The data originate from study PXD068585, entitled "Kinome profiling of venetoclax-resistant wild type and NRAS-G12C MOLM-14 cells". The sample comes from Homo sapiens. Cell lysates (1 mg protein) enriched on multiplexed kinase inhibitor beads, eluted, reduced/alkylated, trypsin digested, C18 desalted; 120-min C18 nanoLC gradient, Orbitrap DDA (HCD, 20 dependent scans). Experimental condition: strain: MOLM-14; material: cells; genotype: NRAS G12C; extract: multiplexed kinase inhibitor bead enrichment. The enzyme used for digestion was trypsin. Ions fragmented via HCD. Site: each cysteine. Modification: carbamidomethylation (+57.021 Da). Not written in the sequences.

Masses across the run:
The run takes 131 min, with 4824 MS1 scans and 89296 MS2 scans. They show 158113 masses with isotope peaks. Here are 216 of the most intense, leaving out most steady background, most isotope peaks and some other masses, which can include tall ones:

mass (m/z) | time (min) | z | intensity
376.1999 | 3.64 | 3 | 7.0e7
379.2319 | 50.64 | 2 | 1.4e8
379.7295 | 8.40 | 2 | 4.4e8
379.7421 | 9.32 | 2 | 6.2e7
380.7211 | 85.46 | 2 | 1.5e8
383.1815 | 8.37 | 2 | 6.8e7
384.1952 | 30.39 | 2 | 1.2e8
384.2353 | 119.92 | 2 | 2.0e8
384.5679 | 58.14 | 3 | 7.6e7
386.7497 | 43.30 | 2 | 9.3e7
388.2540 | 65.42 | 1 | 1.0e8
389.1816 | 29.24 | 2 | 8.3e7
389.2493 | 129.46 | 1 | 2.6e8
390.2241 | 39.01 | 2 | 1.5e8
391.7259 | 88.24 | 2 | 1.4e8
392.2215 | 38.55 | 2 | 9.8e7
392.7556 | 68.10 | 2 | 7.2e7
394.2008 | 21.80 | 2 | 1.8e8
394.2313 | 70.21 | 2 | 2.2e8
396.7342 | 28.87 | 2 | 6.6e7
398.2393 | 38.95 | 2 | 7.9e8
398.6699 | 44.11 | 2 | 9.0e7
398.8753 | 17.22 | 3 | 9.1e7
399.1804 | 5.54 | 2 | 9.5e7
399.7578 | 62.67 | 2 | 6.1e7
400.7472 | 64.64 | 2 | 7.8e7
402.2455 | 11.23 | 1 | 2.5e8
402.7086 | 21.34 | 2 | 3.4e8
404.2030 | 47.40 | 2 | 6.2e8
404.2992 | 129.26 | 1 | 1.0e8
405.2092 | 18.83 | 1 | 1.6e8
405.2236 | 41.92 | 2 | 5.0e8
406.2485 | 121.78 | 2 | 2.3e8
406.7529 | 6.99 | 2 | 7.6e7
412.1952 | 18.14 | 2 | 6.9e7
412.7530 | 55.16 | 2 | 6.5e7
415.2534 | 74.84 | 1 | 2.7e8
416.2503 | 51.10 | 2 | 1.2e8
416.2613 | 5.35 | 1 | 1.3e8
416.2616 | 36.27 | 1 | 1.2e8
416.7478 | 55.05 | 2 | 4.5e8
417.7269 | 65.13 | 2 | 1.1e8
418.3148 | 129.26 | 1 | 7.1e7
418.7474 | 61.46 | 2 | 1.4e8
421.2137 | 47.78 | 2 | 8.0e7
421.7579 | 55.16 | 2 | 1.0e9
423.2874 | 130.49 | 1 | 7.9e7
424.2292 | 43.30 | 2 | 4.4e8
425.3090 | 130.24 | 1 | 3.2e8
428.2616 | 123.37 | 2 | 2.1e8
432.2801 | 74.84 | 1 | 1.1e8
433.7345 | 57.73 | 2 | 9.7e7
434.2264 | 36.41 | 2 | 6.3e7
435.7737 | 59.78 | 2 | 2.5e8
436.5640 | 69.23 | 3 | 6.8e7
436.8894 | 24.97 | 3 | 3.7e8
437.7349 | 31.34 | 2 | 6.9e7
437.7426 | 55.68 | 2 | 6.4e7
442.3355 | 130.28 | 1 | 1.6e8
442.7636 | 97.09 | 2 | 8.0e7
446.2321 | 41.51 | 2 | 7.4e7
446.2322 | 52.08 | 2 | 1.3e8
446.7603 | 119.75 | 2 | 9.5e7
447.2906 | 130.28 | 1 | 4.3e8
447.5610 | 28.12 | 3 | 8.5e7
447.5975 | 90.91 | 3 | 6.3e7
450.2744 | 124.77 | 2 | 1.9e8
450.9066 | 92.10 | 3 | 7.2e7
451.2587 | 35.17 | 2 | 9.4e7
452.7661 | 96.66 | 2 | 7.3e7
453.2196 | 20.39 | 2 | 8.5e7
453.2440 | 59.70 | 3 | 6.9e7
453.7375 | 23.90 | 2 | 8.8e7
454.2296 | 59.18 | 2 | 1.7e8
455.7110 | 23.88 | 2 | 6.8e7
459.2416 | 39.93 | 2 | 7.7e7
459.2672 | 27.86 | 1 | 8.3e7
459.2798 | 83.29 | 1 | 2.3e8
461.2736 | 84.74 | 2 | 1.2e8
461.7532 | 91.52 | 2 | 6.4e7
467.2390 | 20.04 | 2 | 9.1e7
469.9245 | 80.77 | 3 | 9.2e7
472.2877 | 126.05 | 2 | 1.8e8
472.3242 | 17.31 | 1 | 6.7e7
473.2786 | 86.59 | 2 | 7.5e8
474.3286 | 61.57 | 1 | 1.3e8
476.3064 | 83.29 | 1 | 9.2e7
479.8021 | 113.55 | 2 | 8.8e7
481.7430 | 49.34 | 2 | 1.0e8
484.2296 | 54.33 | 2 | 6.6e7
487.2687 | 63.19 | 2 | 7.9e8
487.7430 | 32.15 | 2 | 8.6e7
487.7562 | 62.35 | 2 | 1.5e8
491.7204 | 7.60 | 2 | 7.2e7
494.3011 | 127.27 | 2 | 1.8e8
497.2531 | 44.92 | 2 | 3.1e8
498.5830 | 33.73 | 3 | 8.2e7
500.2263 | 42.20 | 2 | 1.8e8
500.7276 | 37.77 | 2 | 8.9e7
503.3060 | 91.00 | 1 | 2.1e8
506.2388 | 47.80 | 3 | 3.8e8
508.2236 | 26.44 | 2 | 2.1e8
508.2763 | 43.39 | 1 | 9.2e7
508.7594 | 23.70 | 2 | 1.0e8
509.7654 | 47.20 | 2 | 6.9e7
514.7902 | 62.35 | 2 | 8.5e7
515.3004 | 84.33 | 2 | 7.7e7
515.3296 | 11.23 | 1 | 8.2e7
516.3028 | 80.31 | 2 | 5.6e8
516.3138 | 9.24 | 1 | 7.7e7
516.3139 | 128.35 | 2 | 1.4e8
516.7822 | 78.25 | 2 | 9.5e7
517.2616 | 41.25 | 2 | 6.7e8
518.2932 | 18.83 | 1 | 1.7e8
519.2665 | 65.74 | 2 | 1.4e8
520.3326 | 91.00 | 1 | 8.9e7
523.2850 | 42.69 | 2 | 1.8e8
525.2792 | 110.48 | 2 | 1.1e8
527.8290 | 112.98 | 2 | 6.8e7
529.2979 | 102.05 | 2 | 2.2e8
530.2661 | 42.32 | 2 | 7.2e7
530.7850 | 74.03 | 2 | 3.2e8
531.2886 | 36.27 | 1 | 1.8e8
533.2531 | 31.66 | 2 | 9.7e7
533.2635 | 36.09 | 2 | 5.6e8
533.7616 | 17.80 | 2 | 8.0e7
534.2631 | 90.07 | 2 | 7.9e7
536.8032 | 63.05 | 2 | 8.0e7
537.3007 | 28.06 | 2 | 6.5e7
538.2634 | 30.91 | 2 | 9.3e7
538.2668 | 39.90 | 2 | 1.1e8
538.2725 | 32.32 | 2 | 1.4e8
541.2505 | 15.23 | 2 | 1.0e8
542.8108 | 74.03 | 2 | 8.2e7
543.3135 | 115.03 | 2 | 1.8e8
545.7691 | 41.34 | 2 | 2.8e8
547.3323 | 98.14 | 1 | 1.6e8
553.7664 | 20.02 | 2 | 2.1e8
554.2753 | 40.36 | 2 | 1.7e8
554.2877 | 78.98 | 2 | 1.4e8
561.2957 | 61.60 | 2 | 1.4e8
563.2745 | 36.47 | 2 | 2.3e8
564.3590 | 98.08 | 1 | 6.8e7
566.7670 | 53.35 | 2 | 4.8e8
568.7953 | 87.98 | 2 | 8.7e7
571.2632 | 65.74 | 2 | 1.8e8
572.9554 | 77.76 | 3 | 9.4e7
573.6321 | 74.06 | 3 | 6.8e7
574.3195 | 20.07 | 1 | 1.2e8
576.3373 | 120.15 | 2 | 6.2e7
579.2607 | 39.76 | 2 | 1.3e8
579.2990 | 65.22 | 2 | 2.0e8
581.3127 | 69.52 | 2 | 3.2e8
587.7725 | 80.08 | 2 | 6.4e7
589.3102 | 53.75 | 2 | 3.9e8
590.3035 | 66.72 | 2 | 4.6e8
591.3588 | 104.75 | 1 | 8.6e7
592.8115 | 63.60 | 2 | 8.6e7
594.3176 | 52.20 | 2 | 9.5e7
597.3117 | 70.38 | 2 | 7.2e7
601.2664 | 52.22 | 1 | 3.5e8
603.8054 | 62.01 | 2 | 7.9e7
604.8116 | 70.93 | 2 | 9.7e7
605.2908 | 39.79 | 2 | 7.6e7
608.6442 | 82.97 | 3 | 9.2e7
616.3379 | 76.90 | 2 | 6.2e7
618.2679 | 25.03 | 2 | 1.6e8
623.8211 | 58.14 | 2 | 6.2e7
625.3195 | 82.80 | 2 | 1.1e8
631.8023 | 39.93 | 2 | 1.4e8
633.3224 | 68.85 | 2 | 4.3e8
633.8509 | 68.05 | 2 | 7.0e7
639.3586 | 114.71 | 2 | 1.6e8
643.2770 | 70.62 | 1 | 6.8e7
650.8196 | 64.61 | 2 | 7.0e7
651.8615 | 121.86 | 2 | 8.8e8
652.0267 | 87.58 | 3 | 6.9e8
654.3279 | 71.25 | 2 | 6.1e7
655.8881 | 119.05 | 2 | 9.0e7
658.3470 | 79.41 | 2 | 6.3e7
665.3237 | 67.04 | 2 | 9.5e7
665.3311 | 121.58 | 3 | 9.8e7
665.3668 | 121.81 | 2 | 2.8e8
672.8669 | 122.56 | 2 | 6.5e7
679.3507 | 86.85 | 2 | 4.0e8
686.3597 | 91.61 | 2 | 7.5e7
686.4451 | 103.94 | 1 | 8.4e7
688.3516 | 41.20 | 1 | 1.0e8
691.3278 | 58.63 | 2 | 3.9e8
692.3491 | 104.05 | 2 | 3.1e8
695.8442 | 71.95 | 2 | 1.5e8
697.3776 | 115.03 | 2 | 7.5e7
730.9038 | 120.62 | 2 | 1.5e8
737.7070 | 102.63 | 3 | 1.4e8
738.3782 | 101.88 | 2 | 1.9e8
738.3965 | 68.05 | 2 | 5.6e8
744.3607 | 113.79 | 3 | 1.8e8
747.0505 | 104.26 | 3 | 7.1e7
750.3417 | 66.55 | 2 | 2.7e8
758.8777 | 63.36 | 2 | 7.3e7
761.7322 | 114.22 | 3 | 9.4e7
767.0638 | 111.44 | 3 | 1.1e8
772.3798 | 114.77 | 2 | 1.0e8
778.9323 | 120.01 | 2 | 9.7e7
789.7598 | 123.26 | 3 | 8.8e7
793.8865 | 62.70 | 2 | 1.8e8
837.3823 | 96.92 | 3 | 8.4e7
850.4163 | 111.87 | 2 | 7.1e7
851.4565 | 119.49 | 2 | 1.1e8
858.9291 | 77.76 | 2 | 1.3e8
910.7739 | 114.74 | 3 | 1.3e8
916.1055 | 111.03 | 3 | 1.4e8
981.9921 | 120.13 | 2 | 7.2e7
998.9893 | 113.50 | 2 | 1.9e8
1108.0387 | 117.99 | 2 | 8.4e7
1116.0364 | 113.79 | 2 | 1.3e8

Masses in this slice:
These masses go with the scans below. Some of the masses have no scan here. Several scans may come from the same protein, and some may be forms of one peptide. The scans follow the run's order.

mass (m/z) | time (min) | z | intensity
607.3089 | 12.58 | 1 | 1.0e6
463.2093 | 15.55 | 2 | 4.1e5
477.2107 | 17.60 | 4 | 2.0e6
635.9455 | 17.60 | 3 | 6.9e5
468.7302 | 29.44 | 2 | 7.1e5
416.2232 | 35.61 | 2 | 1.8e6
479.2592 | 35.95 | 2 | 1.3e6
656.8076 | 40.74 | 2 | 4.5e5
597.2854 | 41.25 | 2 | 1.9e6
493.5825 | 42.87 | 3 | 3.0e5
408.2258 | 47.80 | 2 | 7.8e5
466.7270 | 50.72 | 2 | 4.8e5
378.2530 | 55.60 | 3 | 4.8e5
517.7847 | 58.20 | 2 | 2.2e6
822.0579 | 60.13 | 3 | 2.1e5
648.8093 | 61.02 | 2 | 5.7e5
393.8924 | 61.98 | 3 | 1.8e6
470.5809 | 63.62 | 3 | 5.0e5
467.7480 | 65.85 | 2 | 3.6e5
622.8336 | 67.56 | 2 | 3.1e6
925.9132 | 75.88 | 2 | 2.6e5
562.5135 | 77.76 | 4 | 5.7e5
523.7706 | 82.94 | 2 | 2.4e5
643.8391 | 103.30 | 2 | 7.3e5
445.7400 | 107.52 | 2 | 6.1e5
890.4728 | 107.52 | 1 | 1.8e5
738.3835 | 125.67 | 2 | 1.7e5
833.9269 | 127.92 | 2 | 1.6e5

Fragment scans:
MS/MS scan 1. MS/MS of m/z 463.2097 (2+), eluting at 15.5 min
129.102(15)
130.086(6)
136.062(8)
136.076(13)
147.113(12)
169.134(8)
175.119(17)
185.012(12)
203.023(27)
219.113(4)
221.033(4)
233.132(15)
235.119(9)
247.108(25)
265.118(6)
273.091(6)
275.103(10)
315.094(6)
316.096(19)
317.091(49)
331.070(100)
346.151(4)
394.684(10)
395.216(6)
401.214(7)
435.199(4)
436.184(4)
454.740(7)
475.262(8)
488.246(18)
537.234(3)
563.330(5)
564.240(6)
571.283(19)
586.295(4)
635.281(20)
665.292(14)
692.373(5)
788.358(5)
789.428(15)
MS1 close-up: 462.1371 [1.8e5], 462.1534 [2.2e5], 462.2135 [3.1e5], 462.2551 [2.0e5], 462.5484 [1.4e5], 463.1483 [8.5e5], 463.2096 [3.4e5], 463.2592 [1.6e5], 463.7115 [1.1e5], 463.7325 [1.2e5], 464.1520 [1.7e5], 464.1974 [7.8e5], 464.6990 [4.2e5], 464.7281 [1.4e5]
Peaks accounted for: 147.113 -> y1 +K; 436.184 -> y3 +CE; 537.234 -> y4 +T; 665.292 -> y6 +GA; 129.102 -> y1-H2O; 130.086 -> y1-NH3; 233.132 -> a2
Proposed peptide: M[+15.9949]LGATCEK (fairly high, 90%)

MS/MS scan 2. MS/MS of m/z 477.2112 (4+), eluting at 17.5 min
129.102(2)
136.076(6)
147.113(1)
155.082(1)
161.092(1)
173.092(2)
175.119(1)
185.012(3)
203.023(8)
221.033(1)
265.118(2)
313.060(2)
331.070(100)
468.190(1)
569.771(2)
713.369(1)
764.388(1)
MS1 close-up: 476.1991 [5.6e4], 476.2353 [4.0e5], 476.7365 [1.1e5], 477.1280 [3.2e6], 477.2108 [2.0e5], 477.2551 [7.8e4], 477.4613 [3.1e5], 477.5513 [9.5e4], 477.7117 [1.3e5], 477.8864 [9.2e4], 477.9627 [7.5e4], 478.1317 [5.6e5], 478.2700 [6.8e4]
Peaks accounted for: 147.113 -> y1 +K; 129.102 -> y1-H2O; 173.092 -> a2; 136.076 -> Imm-Y
Proposed peptide: AENDDTYKDDVNHNQK (low, 60%)

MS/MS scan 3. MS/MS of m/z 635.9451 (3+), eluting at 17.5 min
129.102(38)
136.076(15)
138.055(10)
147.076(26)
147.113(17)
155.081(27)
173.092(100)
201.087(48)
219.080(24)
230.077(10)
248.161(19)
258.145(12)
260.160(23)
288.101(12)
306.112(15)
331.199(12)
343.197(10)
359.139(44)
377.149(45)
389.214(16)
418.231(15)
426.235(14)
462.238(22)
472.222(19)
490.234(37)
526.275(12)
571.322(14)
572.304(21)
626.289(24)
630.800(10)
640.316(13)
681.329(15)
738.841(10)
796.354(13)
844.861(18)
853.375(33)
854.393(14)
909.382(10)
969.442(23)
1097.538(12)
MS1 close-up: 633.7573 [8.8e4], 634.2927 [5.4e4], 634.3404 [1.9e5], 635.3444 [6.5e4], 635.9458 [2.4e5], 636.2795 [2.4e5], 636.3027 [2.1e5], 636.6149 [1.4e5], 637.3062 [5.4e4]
Peaks accounted for: 147.113 -> y1 +K; 389.214 -> y3 +NQ; 526.275 -> y4 +H; 640.316 -> y5 +N; 969.442 -> y8 +DDV; 1097.538 -> y9 +K; 630.800 -> y10++ +Y; 681.329 -> y11++ +T; 738.841 -> y12++ +D; 796.354 -> y13++ +D; 853.375 -> y14++ +N; 201.087 -> b2 +AE; 129.102 -> y1-H2O; 258.145 -> y2-NH3; 844.861 -> y14-NH3++; 909.382 -> y15-NH3++; 173.092 -> a2; 230.077 -> int. ND; 136.076 -> Imm-Y
Proposed peptide: AENDDTYKDDVNHNQK (high, 99%)

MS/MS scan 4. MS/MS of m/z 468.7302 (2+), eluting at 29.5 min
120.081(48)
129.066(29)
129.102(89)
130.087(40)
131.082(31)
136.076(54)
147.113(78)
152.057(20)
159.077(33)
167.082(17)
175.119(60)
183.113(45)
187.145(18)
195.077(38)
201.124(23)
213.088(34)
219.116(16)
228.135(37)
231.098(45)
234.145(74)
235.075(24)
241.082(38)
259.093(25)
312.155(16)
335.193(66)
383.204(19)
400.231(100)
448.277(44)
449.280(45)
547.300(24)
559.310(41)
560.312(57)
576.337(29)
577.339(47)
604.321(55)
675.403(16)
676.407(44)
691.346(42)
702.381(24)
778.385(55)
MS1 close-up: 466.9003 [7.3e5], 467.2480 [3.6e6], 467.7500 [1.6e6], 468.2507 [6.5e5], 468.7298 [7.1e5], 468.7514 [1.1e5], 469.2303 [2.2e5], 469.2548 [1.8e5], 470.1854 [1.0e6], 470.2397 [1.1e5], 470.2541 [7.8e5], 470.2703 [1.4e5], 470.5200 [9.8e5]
Peaks accounted for: 175.119 -> y1 +R; 400.231 -> y4 +PGA; 547.300 -> y5 +F; 604.321 -> y6 +G; 691.346 -> y7 +S; 778.385 -> y8 +S; 159.077 -> b2 +AS; 383.204 -> y4-NH3; 131.082 -> a2; 120.081 -> Imm-F
Proposed peptide: ASSSGFPGAR (high, 99%)
Likely interfering peptide: EEVQLTSK [z=2] - 147.113 -> y1; 234.145 -> y2; 259.093 -> b2; 335.193 -> y3; 448.277 -> y4; 576.337 -> y5; 675.403 -> y6

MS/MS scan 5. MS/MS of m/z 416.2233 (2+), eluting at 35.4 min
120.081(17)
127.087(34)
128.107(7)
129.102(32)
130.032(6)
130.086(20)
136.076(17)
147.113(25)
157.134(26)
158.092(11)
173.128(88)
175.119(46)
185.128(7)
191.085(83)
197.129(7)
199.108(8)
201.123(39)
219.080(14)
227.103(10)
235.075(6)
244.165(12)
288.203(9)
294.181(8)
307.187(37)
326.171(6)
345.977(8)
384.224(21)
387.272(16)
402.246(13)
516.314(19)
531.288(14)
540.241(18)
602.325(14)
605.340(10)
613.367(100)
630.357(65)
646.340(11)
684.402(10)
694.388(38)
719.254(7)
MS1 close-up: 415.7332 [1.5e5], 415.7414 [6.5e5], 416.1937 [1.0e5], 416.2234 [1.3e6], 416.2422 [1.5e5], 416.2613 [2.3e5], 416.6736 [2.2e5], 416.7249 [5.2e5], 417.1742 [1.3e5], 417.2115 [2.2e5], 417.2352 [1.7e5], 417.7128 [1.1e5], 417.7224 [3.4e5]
Peaks accounted for: 175.119 -> y1 +R; 288.203 -> y2 +I; 387.272 -> y3 +V; 516.314 -> y4 +E; 613.367 -> y5 +P; 307.187 -> y5++; 684.402 -> y6 +A; 219.080 -> b2 +M[+15.9949]A; 158.092 -> y1-NH3; 191.085 -> a2; 384.224 -> parent-CH4SO++; 326.171 -> int. PEV
Proposed peptide: M[+15.9949]APEVIR (low, 50%); else M[+15.9949]APEVLR (low, 50%)
Mass alone cannot separate the I and L versions.

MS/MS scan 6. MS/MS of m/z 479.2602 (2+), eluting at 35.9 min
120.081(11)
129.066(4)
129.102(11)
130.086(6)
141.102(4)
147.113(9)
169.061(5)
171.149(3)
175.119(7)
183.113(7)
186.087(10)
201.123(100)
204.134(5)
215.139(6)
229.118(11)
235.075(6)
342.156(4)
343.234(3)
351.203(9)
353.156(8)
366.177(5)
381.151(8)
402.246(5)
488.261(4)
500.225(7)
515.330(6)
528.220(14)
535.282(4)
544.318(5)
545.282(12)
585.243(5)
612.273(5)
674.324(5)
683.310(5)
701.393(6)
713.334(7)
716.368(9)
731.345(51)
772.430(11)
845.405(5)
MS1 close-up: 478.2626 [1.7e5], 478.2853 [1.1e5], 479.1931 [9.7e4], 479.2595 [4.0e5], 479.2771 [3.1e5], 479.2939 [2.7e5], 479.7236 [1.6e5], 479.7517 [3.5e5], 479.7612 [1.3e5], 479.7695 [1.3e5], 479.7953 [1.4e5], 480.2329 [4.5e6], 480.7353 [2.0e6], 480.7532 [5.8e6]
Peaks accounted for: 175.119 -> y1 +R; 402.246 -> y4 +AVG; 515.330 -> y5 +L; 701.393 -> y7 +GE; 351.203 -> y7++; 772.430 -> y8 +A; 186.087 -> b2 +GQ; 169.061 -> b2-NH3
Proposed peptide: GQAGELAVGR (fairly high, 90%)

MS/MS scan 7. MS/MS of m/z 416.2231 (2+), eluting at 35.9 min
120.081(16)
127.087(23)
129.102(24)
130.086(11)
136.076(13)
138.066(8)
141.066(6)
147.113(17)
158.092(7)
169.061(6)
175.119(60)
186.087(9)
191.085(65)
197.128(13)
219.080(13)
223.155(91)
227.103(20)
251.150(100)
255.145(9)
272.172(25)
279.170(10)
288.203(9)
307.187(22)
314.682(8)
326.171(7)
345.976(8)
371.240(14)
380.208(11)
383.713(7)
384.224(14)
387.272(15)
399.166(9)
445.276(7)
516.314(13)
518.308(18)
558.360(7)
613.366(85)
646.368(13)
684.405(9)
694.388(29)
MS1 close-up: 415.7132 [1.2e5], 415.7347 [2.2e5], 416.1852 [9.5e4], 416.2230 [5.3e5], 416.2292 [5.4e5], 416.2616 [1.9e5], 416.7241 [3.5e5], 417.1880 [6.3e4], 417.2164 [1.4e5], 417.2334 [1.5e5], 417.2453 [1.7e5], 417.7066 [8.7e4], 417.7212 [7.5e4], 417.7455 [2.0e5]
Peaks accounted for: 175.119 -> y1 +R; 288.203 -> y2 +I; 387.272 -> y3 +V; 516.314 -> y4 +E; 613.366 -> y5 +P; 307.187 -> y5++; 684.405 -> y6 +A; 219.080 -> b2 +M[+15.9949]A; 158.092 -> y1-NH3; 191.085 -> a2; 384.224 -> parent-CH4SO++; 326.171 -> int. PEV
Proposed peptide: M[+15.9949]APEVIR (low, 50%); else M[+15.9949]APEVLR (low, 50%)
Mass alone cannot separate the I and L versions.

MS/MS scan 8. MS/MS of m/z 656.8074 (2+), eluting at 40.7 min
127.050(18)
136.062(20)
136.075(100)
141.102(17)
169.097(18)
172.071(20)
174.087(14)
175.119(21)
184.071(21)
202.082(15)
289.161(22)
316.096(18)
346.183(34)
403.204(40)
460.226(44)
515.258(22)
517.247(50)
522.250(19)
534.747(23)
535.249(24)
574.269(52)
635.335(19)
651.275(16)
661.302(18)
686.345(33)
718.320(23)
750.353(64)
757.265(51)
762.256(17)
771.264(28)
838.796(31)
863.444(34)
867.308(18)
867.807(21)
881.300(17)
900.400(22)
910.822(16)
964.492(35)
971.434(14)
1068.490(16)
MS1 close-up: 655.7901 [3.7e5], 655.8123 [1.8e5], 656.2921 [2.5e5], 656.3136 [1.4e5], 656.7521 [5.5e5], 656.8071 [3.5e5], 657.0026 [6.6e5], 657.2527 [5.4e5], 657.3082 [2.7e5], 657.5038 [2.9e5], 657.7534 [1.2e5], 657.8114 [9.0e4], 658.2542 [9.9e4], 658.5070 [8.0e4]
Peaks accounted for: 522.250 -> y5; 635.335 -> y6 +L; 863.444 -> y8 +LD; 964.492 -> y9 +T; 202.082 -> b2 +NS; 184.071 -> b2-H2O; 174.087 -> a2
Proposed peptide: NSM[+15.9949]TLDLNSSSK (high, 99%)
Likely interfering peptide: LEPAGPACPEGGR [z=2] - 175.119 -> y1; 289.161 -> y3; 515.258 -> y5; 900.400 -> y9; 971.434 -> y10; 1068.490 -> y11

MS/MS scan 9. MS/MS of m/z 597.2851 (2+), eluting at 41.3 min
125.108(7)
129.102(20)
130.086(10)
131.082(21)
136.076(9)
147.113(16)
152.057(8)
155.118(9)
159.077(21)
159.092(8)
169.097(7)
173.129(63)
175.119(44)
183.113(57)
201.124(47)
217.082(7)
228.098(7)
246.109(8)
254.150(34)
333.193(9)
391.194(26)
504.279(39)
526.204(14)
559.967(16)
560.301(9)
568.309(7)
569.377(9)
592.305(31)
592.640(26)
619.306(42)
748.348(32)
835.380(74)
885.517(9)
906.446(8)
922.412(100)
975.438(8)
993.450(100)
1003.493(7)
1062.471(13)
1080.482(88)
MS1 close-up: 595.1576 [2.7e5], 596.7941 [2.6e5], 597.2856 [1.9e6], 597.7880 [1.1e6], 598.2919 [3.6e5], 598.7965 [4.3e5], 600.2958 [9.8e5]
Peaks accounted for: 175.119 -> y1 +R; 391.194 -> y3 +SE; 504.279 -> y4 +I; 619.306 -> y5 +D; 748.348 -> y6 +E; 835.380 -> y7 +S; 922.412 -> y8 +S; 993.450 -> y9 +A; 1080.482 -> y10 +S; 201.124 -> b2 +LS; 975.438 -> y9-H2O; 1062.471 -> y10-H2O; 183.113 -> b2-H2O; 254.150 -> b3-H2O; 173.129 -> a2; 131.082 -> int. SA-CO; 159.077 -> int. SA; 217.082 -> int. SE; 228.098 -> int. SAS-H2O; 246.109 -> int. SAS
Proposed peptide: LSASSEDISER (high, 99%)

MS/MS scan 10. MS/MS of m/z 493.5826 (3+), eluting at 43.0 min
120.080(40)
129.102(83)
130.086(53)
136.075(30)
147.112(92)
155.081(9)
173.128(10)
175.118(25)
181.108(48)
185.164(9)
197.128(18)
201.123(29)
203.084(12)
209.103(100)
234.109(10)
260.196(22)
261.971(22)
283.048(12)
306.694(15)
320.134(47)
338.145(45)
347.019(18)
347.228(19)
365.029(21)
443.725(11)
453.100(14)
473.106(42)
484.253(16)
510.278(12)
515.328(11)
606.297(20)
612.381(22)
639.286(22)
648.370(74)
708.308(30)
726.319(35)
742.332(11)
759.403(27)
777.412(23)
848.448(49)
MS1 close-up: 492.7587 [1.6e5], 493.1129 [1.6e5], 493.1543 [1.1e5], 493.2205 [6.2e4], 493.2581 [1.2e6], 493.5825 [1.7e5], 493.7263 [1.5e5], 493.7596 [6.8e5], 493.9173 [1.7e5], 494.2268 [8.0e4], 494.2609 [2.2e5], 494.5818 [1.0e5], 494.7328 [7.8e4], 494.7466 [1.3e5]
Peaks accounted for: 175.118 -> y1 +R; 515.328 -> y4 +NII; 612.381 -> y5 +P; 306.694 -> y5++
Proposed peptide: MM[+15.9949]SHLNHPNIIR (low, 60%); else M[+15.9949]MSHLNHPNIIR (very low, 30%)
The doubt is over which residue is modified.
Likely interfering peptide: HAEPGFSLK [z=2] - 147.112 -> y1; 209.103 -> b2; 260.196 -> y2; 338.145 -> b3; 347.228 -> y3; 639.286 -> b6; 648.370 -> y6; 726.319 -> b7; 777.412 -> y7; 848.448 -> y8

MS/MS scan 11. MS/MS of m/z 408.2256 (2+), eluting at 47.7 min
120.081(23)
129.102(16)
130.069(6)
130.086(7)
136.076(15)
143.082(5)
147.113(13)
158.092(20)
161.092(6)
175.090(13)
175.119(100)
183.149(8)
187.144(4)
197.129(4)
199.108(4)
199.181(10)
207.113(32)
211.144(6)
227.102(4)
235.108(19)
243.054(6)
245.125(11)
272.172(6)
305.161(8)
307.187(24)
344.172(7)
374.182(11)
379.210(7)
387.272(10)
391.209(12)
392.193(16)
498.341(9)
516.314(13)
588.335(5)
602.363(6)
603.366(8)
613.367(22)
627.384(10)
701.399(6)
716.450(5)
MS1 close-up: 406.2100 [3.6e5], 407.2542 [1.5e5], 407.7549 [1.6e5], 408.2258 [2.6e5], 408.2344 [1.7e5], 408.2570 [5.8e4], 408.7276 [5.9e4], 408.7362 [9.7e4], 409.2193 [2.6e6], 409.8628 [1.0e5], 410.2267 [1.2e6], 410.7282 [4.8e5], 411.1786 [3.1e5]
Peaks accounted for: 175.119 -> y1 +R; 387.272 -> y3 +VI; 516.314 -> y4 +E; 613.367 -> y5 +P; 307.187 -> y5++; 158.092 -> y1-NH3; 175.090 -> a2
Proposed peptide: MAPEVIR (low, 45%); else MAPEVLR (low, 45%)
Mass alone cannot separate the I and L versions.

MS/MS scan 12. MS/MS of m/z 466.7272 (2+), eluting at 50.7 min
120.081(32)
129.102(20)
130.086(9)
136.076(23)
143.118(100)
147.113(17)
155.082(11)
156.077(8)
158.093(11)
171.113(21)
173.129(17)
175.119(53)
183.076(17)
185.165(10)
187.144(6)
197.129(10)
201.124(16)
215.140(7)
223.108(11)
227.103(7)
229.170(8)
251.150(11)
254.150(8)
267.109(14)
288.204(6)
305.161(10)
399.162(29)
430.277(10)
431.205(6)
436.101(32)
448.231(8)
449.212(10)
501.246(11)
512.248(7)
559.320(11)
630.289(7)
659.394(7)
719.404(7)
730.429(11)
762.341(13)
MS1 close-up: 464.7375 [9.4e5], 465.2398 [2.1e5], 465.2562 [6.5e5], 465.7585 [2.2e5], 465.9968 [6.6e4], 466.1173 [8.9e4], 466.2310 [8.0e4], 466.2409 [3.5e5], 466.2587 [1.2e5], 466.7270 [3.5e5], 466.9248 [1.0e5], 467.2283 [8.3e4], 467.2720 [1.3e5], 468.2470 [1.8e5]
Peaks accounted for: 399.162 -> y3 +HEN; 512.248 -> y4 +L; 762.341 -> y6 +SY; 171.113 -> b2 +GL; 143.118 -> a2; 501.246 -> int. SYLH; 136.076 -> Imm-Y
Proposed peptide: GLSYLHEN (low, 45%)

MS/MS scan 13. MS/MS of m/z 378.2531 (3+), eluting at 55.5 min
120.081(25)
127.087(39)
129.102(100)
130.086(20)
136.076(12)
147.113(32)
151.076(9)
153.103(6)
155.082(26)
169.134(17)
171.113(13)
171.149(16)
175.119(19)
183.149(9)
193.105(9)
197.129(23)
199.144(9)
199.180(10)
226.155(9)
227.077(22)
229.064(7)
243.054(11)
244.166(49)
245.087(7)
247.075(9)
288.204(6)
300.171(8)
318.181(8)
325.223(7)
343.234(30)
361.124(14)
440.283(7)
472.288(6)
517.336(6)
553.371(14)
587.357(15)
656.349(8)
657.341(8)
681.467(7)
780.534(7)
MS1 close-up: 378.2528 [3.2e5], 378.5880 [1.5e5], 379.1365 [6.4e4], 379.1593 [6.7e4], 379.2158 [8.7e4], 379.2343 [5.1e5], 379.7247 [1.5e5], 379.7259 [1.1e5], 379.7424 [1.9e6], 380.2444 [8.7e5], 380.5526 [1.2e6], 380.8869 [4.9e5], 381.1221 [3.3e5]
Peaks accounted for: 147.113 -> y1 +K; 343.234 -> y3 +PV; 553.371 -> y5 +PI; 681.467 -> y6 +K; 780.534 -> y7 +V; 155.082 -> b2 +GP; 129.102 -> y1-H2O; 130.086 -> y1-NH3; 325.223 -> y3-H2O; 127.087 -> a2; 226.155 -> a3
Proposed peptide: GPVVVKPIPVK (fairly high, 95%)

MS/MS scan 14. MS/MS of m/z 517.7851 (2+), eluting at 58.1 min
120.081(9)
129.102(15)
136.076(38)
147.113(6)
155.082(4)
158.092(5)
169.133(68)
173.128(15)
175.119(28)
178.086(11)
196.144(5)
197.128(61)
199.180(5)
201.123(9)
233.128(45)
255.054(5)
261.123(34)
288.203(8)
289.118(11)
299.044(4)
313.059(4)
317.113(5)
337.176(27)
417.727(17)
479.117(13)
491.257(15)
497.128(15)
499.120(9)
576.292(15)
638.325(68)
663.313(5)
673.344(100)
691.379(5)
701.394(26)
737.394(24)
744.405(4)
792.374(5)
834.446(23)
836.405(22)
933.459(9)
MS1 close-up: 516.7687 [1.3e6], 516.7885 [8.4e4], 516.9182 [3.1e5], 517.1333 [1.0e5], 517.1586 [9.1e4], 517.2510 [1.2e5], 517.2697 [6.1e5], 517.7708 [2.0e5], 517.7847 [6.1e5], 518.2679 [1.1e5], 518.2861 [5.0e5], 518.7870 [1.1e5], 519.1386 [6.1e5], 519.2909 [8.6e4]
Peaks accounted for: 175.119 -> y1 +R; 491.257 -> y4 +TQS; 638.325 -> y5 +F; 737.394 -> y6 +V; 834.446 -> y7 +P; 417.727 -> y7++; 201.123 -> b2 +LS; 158.092 -> y1-NH3; 173.128 -> a2; 120.081 -> Imm-F
Proposed peptide: LSPVFTQSR (high, 99%)

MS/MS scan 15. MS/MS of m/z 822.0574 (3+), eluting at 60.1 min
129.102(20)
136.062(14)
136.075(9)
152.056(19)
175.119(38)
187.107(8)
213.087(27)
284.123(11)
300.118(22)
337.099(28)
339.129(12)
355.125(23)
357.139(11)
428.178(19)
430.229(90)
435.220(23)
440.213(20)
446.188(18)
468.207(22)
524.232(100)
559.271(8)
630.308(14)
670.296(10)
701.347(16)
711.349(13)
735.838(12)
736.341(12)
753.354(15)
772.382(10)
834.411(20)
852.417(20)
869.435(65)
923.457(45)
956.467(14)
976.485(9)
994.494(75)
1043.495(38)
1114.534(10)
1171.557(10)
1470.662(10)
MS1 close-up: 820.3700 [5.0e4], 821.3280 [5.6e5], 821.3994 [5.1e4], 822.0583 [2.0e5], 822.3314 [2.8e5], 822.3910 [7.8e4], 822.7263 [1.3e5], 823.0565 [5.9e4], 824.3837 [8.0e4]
Peaks accounted for: 430.229 -> y4; 559.271 -> y5 +E; 630.308 -> y6 +A; 701.347 -> y7 +A; 772.382 -> y8 +A; 869.435 -> y9 +P; 435.220 -> y9++; 956.467 -> y10 +S; 1043.495 -> y11 +S; 1114.534 -> y12 +A; 1171.557 -> y13 +G; 1470.662 -> y16 +PDS; 735.838 -> y16++; 753.354 -> b8; 852.417 -> b9 +V; 923.457 -> b10 +A; 994.494 -> b11 +A; 129.102 -> y1-H2O; 834.411 -> b9-H2O; 976.485 -> b11-H2O; 187.107 -> int. SV; 213.087 -> int. PD; 284.123 -> int. APD; 300.118 -> int. PDS; 357.139 -> int. PDSG; 428.178 -> int. PDSGA; 440.213 -> int. PAAAE; 736.341 -> y16++ M+1
Proposed peptide: GGAHLTESVAAPDSGASSPAAAEPGEK (high, 99%)

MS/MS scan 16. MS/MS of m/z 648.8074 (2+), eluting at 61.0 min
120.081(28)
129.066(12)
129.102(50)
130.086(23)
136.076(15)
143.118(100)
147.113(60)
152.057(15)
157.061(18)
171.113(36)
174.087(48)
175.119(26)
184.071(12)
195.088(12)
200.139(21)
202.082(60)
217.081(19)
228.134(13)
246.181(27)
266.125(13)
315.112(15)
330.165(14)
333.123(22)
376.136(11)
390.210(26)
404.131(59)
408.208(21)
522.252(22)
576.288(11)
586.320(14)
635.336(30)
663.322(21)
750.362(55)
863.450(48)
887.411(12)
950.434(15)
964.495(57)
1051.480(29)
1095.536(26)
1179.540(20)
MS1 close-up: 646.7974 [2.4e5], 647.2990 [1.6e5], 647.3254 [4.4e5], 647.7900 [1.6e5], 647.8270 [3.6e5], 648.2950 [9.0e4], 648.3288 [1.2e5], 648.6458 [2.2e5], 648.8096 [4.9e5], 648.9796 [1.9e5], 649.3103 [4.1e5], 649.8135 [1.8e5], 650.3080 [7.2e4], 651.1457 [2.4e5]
Against scan 8, this peptide measures about 16.00 Da lighter. The peaks in common include that scan's b2, y5, y6, y8 and y9.
Peaks accounted for: 147.113 -> y1 +K; 408.208 -> y4 +SSS; 522.252 -> y5 +N; 635.336 -> y6 +L; 750.362 -> y7 +D; 863.450 -> y8 +L; 964.495 -> y9 +T; 1095.536 -> y10 +M; 202.082 -> b2 +NS; 333.123 -> b3 +M; 129.102 -> y1-H2O; 130.086 -> y1-NH3; 184.071 -> b2-H2O; 315.112 -> b3-H2O; 174.087 -> a2; 200.139 -> int. LN-CO; 228.134 -> int. LN; 330.165 -> int. TLD
Proposed peptide: NSMTLDLNSSSK (high, 99%)

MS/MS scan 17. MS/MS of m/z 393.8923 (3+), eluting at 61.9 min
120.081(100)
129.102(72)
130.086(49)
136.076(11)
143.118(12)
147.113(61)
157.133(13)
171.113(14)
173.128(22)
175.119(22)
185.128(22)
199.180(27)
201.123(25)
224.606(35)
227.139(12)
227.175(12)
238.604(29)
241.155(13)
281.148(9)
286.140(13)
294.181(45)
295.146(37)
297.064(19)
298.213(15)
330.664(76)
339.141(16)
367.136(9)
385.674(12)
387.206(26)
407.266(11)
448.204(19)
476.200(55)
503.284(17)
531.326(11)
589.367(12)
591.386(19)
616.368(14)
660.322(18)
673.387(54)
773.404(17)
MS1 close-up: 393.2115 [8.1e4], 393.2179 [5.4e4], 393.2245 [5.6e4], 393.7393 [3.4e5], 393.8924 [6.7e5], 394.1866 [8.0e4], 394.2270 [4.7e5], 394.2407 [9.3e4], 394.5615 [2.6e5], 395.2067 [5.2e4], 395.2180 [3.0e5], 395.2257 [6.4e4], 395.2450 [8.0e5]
Peaks accounted for: 147.113 -> y1 +K; 294.181 -> y2 +F; 407.266 -> y3 +I; 591.386 -> y5 +AL; 339.141 -> b3 +HSN; 476.200 -> b4 +H; 238.604 -> b4++; 295.146 -> b5++ +L; 660.322 -> b6 +A; 330.664 -> b6++; 773.404 -> b7 +L; 387.206 -> b7++; 129.102 -> y1-H2O; 130.086 -> y1-NH3; 286.140 -> b5-H2O++; 448.204 -> a4; 157.133 -> int. LA-CO; 185.128 -> int. LA; 199.180 -> int. LI-CO; 227.175 -> int. LI; 298.213 -> int. LAL; 120.081 -> Imm-F
Proposed peptide: HSNHLALIFK (high, 99%)

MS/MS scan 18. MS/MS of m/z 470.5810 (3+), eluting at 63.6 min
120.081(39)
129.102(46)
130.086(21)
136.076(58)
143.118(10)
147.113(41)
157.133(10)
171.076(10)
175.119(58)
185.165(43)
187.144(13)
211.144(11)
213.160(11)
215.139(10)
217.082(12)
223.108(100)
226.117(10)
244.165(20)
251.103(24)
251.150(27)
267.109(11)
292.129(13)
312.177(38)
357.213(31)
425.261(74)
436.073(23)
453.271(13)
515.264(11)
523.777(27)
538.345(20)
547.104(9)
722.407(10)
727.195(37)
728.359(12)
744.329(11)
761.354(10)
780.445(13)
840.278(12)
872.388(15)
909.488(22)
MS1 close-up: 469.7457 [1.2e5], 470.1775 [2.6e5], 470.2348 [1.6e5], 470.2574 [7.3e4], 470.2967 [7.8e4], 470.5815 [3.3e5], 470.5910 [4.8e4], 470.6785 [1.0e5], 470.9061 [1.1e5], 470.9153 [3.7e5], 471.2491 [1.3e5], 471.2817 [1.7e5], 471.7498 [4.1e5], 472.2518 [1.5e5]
Peaks accounted for: 175.119 -> y1 +R; 312.177 -> y2 +H; 425.261 -> y3 +I; 538.345 -> y4 +I; 780.445 -> y6 +NQ; 909.488 -> y7 +E; 523.777 -> y8++ +H; 251.103 -> b2 +SY; 744.329 -> b6; 872.388 -> b7 +Q; 515.264 -> y8-NH3++; 223.108 -> a2; 251.150 -> int. LH; 267.109 -> int. HE; 136.076 -> Imm-Y
Proposed peptide: SYLHENQIIHR (high, 99%)

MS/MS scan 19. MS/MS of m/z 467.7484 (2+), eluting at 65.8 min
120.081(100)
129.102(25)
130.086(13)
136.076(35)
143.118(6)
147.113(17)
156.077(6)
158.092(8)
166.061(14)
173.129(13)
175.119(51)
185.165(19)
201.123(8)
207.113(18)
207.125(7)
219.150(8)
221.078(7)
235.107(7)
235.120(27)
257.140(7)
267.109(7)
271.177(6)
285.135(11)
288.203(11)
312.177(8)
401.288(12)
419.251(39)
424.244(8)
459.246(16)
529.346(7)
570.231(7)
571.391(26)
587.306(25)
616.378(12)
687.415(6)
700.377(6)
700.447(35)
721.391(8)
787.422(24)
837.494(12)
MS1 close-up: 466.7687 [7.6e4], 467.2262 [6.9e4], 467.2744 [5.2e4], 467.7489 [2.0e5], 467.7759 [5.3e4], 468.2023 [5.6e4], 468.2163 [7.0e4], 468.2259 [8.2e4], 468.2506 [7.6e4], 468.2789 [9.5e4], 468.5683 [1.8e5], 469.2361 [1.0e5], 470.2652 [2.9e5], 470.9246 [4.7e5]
Peaks accounted for: 175.119 -> y1 +R; 312.177 -> y2 +H; 459.246 -> y3 +F; 587.306 -> y4 +Q; 787.422 -> y6 +SL; 235.107 -> b2 +FS; 158.092 -> y1-NH3; 207.113 -> a2; 120.081 -> Imm-F
Proposed peptide: FSLQFHR (high, 99%)
Likely interfering peptide: HFSESEASQILR [z=3] - 285.135 -> b2; 288.203 -> y2; 401.288 -> y3; 529.346 -> y4; 616.378 -> y5; 687.415 -> y6

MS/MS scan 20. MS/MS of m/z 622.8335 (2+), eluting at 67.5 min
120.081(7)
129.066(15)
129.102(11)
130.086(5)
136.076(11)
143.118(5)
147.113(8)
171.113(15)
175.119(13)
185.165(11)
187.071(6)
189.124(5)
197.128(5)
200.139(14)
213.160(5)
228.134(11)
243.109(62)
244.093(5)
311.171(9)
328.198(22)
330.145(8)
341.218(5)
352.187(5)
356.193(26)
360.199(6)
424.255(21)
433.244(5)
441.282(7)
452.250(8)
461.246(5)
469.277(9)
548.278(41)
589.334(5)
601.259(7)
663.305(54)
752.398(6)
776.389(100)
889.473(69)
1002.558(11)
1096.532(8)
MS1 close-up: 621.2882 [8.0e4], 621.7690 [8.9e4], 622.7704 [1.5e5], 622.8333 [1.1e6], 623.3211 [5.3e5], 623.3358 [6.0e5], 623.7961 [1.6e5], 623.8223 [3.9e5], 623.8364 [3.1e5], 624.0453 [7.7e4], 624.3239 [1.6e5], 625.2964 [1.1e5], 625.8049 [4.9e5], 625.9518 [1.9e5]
Peaks accounted for: 175.119 -> y1 +R; 360.199 -> y3 +GQ; 461.246 -> y4 +T; 548.278 -> y5 +S; 663.305 -> y6 +D; 776.389 -> y7 +I; 889.473 -> y8 +L; 1002.558 -> y9 +L; 129.066 -> b2 +GA; 243.109 -> b3 +N; 356.193 -> b4 +L; 469.277 -> b5 +L; 452.250 -> b5-NH3; 328.198 -> a4; 441.282 -> a5; 200.139 -> int. NL-CO; 228.134 -> int. NL; 341.218 -> int. NLL
Proposed peptide: GANLLIDSTGQR (high, 99%)

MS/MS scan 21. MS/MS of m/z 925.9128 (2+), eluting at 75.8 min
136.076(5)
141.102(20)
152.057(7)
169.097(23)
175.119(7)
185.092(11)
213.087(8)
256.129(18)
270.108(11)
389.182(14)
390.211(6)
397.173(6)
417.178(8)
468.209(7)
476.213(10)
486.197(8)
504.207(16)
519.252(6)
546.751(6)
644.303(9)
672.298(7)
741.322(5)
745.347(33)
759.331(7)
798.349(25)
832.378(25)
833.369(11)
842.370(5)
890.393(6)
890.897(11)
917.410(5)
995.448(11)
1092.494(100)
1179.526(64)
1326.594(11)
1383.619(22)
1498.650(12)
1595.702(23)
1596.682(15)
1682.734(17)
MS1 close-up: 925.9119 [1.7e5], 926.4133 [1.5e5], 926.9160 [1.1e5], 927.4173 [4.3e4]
Peaks accounted for: 175.119 -> y1 +R; 390.211 -> y3 +TN; 519.252 -> y4 +E; 745.347 -> y6 +PE; 832.378 -> y7 +S; 995.448 -> y8 +Y; 1092.494 -> y9 +P; 546.751 -> y9++; 1179.526 -> y10 +S; 1326.594 -> y11 +F; 1383.619 -> y12 +G; 1498.650 -> y13 +D; 1595.702 -> y14 +P; 798.349 -> y14++; 1682.734 -> y15 +S; 890.393 -> y16++ +P; 169.097 -> b2 +AP; 256.129 -> b3 +S; 468.209 -> b5 +PD; 672.298 -> b7 +GF; 759.331 -> b8 +S; 741.322 -> b8-H2O; 141.102 -> a2; 644.303 -> a7; 185.092 -> int. PS; 213.087 -> int. PD; 270.108 -> int. PDG; 389.182 -> int. GFSP; 397.173 -> int. PSPD; 417.178 -> int. PDGF; 504.207 -> int. PDGFS; 136.076 -> Imm-Y; 890.897 -> y16++ M+1
Proposed peptide: APSPDGFSPYSPEETNR (high, 99%)

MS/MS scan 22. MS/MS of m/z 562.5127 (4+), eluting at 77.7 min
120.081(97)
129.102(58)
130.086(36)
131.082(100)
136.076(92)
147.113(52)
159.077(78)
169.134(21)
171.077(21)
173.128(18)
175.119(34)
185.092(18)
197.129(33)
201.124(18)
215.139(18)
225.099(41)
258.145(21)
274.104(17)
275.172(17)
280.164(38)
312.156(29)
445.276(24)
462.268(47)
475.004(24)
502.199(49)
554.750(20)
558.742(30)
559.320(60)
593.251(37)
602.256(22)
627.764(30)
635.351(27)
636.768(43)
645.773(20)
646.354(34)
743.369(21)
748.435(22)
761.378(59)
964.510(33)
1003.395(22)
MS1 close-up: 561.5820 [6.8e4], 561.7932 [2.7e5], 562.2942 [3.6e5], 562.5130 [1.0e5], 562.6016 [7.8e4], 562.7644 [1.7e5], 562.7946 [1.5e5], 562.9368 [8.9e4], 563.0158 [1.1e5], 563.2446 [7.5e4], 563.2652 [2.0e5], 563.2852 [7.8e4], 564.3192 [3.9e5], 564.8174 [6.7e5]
Peaks accounted for: 175.119 -> y1 +R; 462.268 -> y4 +SSL; 559.320 -> y5 +P; 280.164 -> y5++; 646.354 -> y6 +S; 761.378 -> y7 +D; 225.099 -> b2 +SH; 1003.395 -> b8; 502.199 -> b8++; 558.742 -> b9++ +L; 602.256 -> b10++ +S; 645.773 -> b11++ +S; 743.369 -> y7-H2O; 593.251 -> b10-H2O++; 636.768 -> b11-H2O++; 169.134 -> int. PV-CO; 173.128 -> int. LS-CO; 185.092 -> int. SP; 197.129 -> int. PV; 201.124 -> int. LS; 312.156 -> int. PVD; 120.081 -> Imm-F; 136.076 -> Imm-Y
Proposed peptide: SHDFYSHELSSPVDSPSSLR (high, 99%)

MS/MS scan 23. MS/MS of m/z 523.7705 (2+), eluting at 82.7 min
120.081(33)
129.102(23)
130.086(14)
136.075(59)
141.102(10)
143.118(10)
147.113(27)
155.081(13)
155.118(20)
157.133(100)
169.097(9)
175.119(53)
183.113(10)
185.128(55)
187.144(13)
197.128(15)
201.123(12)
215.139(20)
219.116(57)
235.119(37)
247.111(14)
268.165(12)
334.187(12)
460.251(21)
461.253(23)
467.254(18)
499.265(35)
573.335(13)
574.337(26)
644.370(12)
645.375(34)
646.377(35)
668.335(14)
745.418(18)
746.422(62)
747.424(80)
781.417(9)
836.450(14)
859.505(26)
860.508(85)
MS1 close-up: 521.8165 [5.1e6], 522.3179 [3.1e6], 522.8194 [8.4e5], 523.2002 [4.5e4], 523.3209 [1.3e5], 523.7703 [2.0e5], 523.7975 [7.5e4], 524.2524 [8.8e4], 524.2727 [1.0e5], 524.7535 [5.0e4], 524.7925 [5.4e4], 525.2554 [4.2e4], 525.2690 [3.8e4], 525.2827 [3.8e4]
Peaks accounted for: 499.265 -> y4; 247.111 -> b2 +M[+15.9949]V; 183.113 -> b2-CH4SO; 219.116 -> a2; 120.081 -> Imm-F
Proposed peptide: M[+15.9949]VTTVPHVF (low, 45%)

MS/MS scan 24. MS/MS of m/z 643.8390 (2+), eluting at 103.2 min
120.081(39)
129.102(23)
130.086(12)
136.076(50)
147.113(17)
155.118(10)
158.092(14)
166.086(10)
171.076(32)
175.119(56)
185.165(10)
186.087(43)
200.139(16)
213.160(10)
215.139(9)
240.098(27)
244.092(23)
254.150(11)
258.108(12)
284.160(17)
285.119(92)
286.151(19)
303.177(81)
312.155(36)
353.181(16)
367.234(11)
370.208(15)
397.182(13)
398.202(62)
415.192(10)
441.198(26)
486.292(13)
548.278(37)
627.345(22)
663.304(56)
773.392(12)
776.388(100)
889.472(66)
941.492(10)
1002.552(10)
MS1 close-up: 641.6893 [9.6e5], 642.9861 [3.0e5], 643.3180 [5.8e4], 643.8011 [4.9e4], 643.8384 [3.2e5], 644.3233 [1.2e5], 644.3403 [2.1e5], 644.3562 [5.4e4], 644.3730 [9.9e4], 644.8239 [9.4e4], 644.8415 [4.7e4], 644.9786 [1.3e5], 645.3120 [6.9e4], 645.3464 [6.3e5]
Against scan 20, the neutral mass is about 42.01 Da heavier. The peaks in common include scan 20's y1, y5, y6, y7, y8 and y9. Moved by the same mass: scan 20's b2 to 171.076, b3 to 285.119, b4 to 398.202.
Peaks accounted for: 175.119 -> y1 +R; 303.177 -> y2 +Q; 548.278 -> y5 +STG; 663.304 -> y6 +D; 776.388 -> y7 +I; 889.472 -> y8 +L; 1002.552 -> y9 +L; 171.076 -> b2 +[+42.0106]-GA; 285.119 -> b3 +N; 398.202 -> b4 +L; 158.092 -> y1-NH3; 286.151 -> y2-NH3; 370.208 -> a4; 186.087 -> int. AN
Proposed peptide: [+42.0106]-GANLLIDSTGQR (fairly high, 90%)

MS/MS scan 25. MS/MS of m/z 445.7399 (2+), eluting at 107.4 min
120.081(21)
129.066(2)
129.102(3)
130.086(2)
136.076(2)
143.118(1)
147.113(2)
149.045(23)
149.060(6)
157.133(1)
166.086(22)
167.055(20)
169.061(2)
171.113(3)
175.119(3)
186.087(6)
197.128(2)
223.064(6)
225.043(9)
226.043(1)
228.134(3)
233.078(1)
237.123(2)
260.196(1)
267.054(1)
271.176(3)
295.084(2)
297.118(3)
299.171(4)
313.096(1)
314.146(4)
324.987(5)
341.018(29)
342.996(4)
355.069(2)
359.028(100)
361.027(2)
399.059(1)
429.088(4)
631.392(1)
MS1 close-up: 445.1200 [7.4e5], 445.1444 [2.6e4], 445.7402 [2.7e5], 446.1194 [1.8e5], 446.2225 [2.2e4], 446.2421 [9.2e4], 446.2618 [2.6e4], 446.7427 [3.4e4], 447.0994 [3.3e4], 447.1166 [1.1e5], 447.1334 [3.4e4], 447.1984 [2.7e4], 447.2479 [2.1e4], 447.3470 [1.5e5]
Peaks accounted for: 166.086 -> y1 +F; 237.123 -> y2 +A; 186.087 -> b2 +GQ; 314.146 -> b3 +Q; 169.061 -> b2-NH3; 297.118 -> b3-NH3; 120.081 -> Imm-F
Proposed peptide: GQQIGLGAF (high, 98%)

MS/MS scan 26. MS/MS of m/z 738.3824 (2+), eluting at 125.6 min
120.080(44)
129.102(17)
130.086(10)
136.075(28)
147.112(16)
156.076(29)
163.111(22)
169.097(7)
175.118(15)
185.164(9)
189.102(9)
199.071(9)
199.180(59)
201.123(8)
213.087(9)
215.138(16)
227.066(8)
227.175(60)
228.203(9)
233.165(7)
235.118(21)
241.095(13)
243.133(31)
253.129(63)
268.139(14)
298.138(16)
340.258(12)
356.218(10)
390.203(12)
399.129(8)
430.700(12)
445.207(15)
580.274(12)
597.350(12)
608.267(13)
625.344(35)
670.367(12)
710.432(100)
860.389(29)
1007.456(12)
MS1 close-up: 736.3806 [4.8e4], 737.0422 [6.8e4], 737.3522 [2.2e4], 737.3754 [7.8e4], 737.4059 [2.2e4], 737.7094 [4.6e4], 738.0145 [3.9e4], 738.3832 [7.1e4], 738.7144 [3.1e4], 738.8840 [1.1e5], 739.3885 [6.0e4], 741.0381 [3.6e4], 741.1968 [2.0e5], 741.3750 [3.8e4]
Peaks accounted for: 156.076 -> y1 +H; 253.129 -> y2 +P; 860.389 -> y7; 430.700 -> y7++; 1007.456 -> y8 +F; 227.175 -> b2 +LL; 340.258 -> b3 +L; 235.118 -> y2-H2O; 199.180 -> a2; 169.097 -> int. PA; 215.138 -> int. LE-CO; 243.133 -> int. LE; 298.138 -> int. PAE; 356.218 -> int. LLE; 390.203 -> int. LEF; 445.207 -> int. EFPA; 608.267 -> int. PAEFY; 120.080 -> Imm-F; 136.075 -> Imm-Y
Proposed peptide: LLLEFPAEFYPH (high, 99%)

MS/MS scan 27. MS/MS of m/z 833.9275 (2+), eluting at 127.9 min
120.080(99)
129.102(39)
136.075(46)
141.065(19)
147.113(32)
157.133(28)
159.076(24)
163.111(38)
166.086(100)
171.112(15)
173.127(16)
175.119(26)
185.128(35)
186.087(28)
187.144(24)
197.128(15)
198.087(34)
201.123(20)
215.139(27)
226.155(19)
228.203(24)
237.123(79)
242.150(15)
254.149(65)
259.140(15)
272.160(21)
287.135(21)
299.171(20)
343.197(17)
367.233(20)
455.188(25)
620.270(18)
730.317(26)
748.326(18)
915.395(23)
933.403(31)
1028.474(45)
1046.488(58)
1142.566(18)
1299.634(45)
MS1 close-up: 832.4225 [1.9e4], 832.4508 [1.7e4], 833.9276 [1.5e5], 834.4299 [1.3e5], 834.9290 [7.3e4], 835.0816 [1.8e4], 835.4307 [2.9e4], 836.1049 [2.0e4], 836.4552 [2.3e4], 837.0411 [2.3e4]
Peaks accounted for: 166.086 -> y1 +F; 237.123 -> y2 +A; 159.076 -> b2 +GT; 287.135 -> b4 +GA; 620.270 -> b7 +GEF; 748.326 -> b8 +Q; 933.403 -> b10 +GQ; 1046.488 -> b11 +L; 141.065 -> b2-H2O; 198.087 -> b3-H2O; 455.188 -> b6-H2O; 730.317 -> b8-H2O; 915.395 -> b10-H2O; 1028.474 -> b11-H2O; 1299.634 -> b14-H2O; 259.140 -> a4; 157.133 -> int. IA-CO; 171.112 -> int. LG; 185.128 -> int. IA; 186.087 -> int. QG; 187.144 -> int. TI-CO; 197.128 -> int. TI-H2O; 215.139 -> int. TI; 242.150 -> int. QL; 254.149 -> int. LGT-H2O; 272.160 -> int. LGT; 299.171 -> int. GQL; 343.197 -> int. GTIA; 120.080 -> Imm-F
Proposed peptide: GTGAGEFQGQLLGTIAF (high, 99%)

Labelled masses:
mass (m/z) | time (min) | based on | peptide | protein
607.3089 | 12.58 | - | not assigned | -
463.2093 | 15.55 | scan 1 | M[+15.9949]LGATCEK | MAP3K1
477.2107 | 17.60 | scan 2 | AENDDTYKDDVNHNQK (uncertain) | MAP3K1, if the peptide is right
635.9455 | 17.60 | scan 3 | AENDDTYKDDVNHNQK | MAP3K1
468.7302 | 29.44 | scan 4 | ASSSGFPGAR | MAP3K1
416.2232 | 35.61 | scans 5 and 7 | M[+15.9949]APEVIR (I or L uncertain) | MAP3K1 (or a close relative)
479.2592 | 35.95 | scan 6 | GQAGELAVGR | MAP3K1
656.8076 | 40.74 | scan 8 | NSM[+15.9949]TLDLNSSSK | MAP3K1
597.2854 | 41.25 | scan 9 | LSASSEDISER | MAP3K1
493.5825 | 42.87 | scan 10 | MM[+15.9949]SHLNHPNIIR (site uncertain) | MAP3K1
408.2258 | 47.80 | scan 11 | MAPEVIR (I or L uncertain) | MAP3K1 (or a close relative)
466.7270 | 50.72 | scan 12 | GLSYLHEN (only a guess) | MAP3K1, if the peptide is right
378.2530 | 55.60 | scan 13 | GPVVVKPIPVK | MAP3K1
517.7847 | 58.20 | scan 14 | LSPVFTQSR | MAP3K1
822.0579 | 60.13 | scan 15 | GGAHLTESVAAPDSGASSPAAAEPGEK | MAP3K1
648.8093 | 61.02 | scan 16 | NSMTLDLNSSSK | MAP3K1
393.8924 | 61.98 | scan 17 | HSNHLALIFK | MAP3K1
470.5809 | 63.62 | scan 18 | SYLHENQIIHR | MAP3K1
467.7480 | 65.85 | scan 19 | FSLQFHR | MAP3K1
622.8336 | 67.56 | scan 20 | GANLLIDSTGQR | MAP3K1
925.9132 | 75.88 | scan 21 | APSPDGFSPYSPEETNR | MAP3K1
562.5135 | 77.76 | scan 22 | SHDFYSHELSSPVDSPSSLR | MAP3K1
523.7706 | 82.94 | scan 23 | M[+15.9949]VTTVPHVF (only a guess) | MAP3K1, if the peptide is right
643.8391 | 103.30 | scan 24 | [+42.0106]-GANLLIDSTGQR | MAP3K1
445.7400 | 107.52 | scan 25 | GQQIGLGAF | MAP3K1
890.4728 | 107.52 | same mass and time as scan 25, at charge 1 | GQQIGLGAF | MAP3K1
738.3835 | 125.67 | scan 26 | LLLEFPAEFYPH | MAP3K1
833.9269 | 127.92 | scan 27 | GTGAGEFQGQLLGTIAF | MAP3K1

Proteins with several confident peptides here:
- Scans 1, 3, 4, 5, 6, 7, 8, 9, 10, 11, 13, 14, 15, 16, 17, 18, 19, 20, 21, 22, 24, 25, 26 and 27: 20 peptides of Mitogen-activated protein kinase kinase kinase 1 (MAP3K1, Q13233). These scans cover residues 9-18, 120-146, 209-219, 290-306, 497-516, 712-721, 764-775, 920-930, 1025-1031, 1042-1050, 1079-1090, 1161-1176, 1246-1254, 1297-1316, 1358-1368, 1372-1383, 1399-1422 and 1454-1463 of its 1512 residues. 1 of the peptides could also come from a close relative. Scans 2, 12 and 23 may belong here too.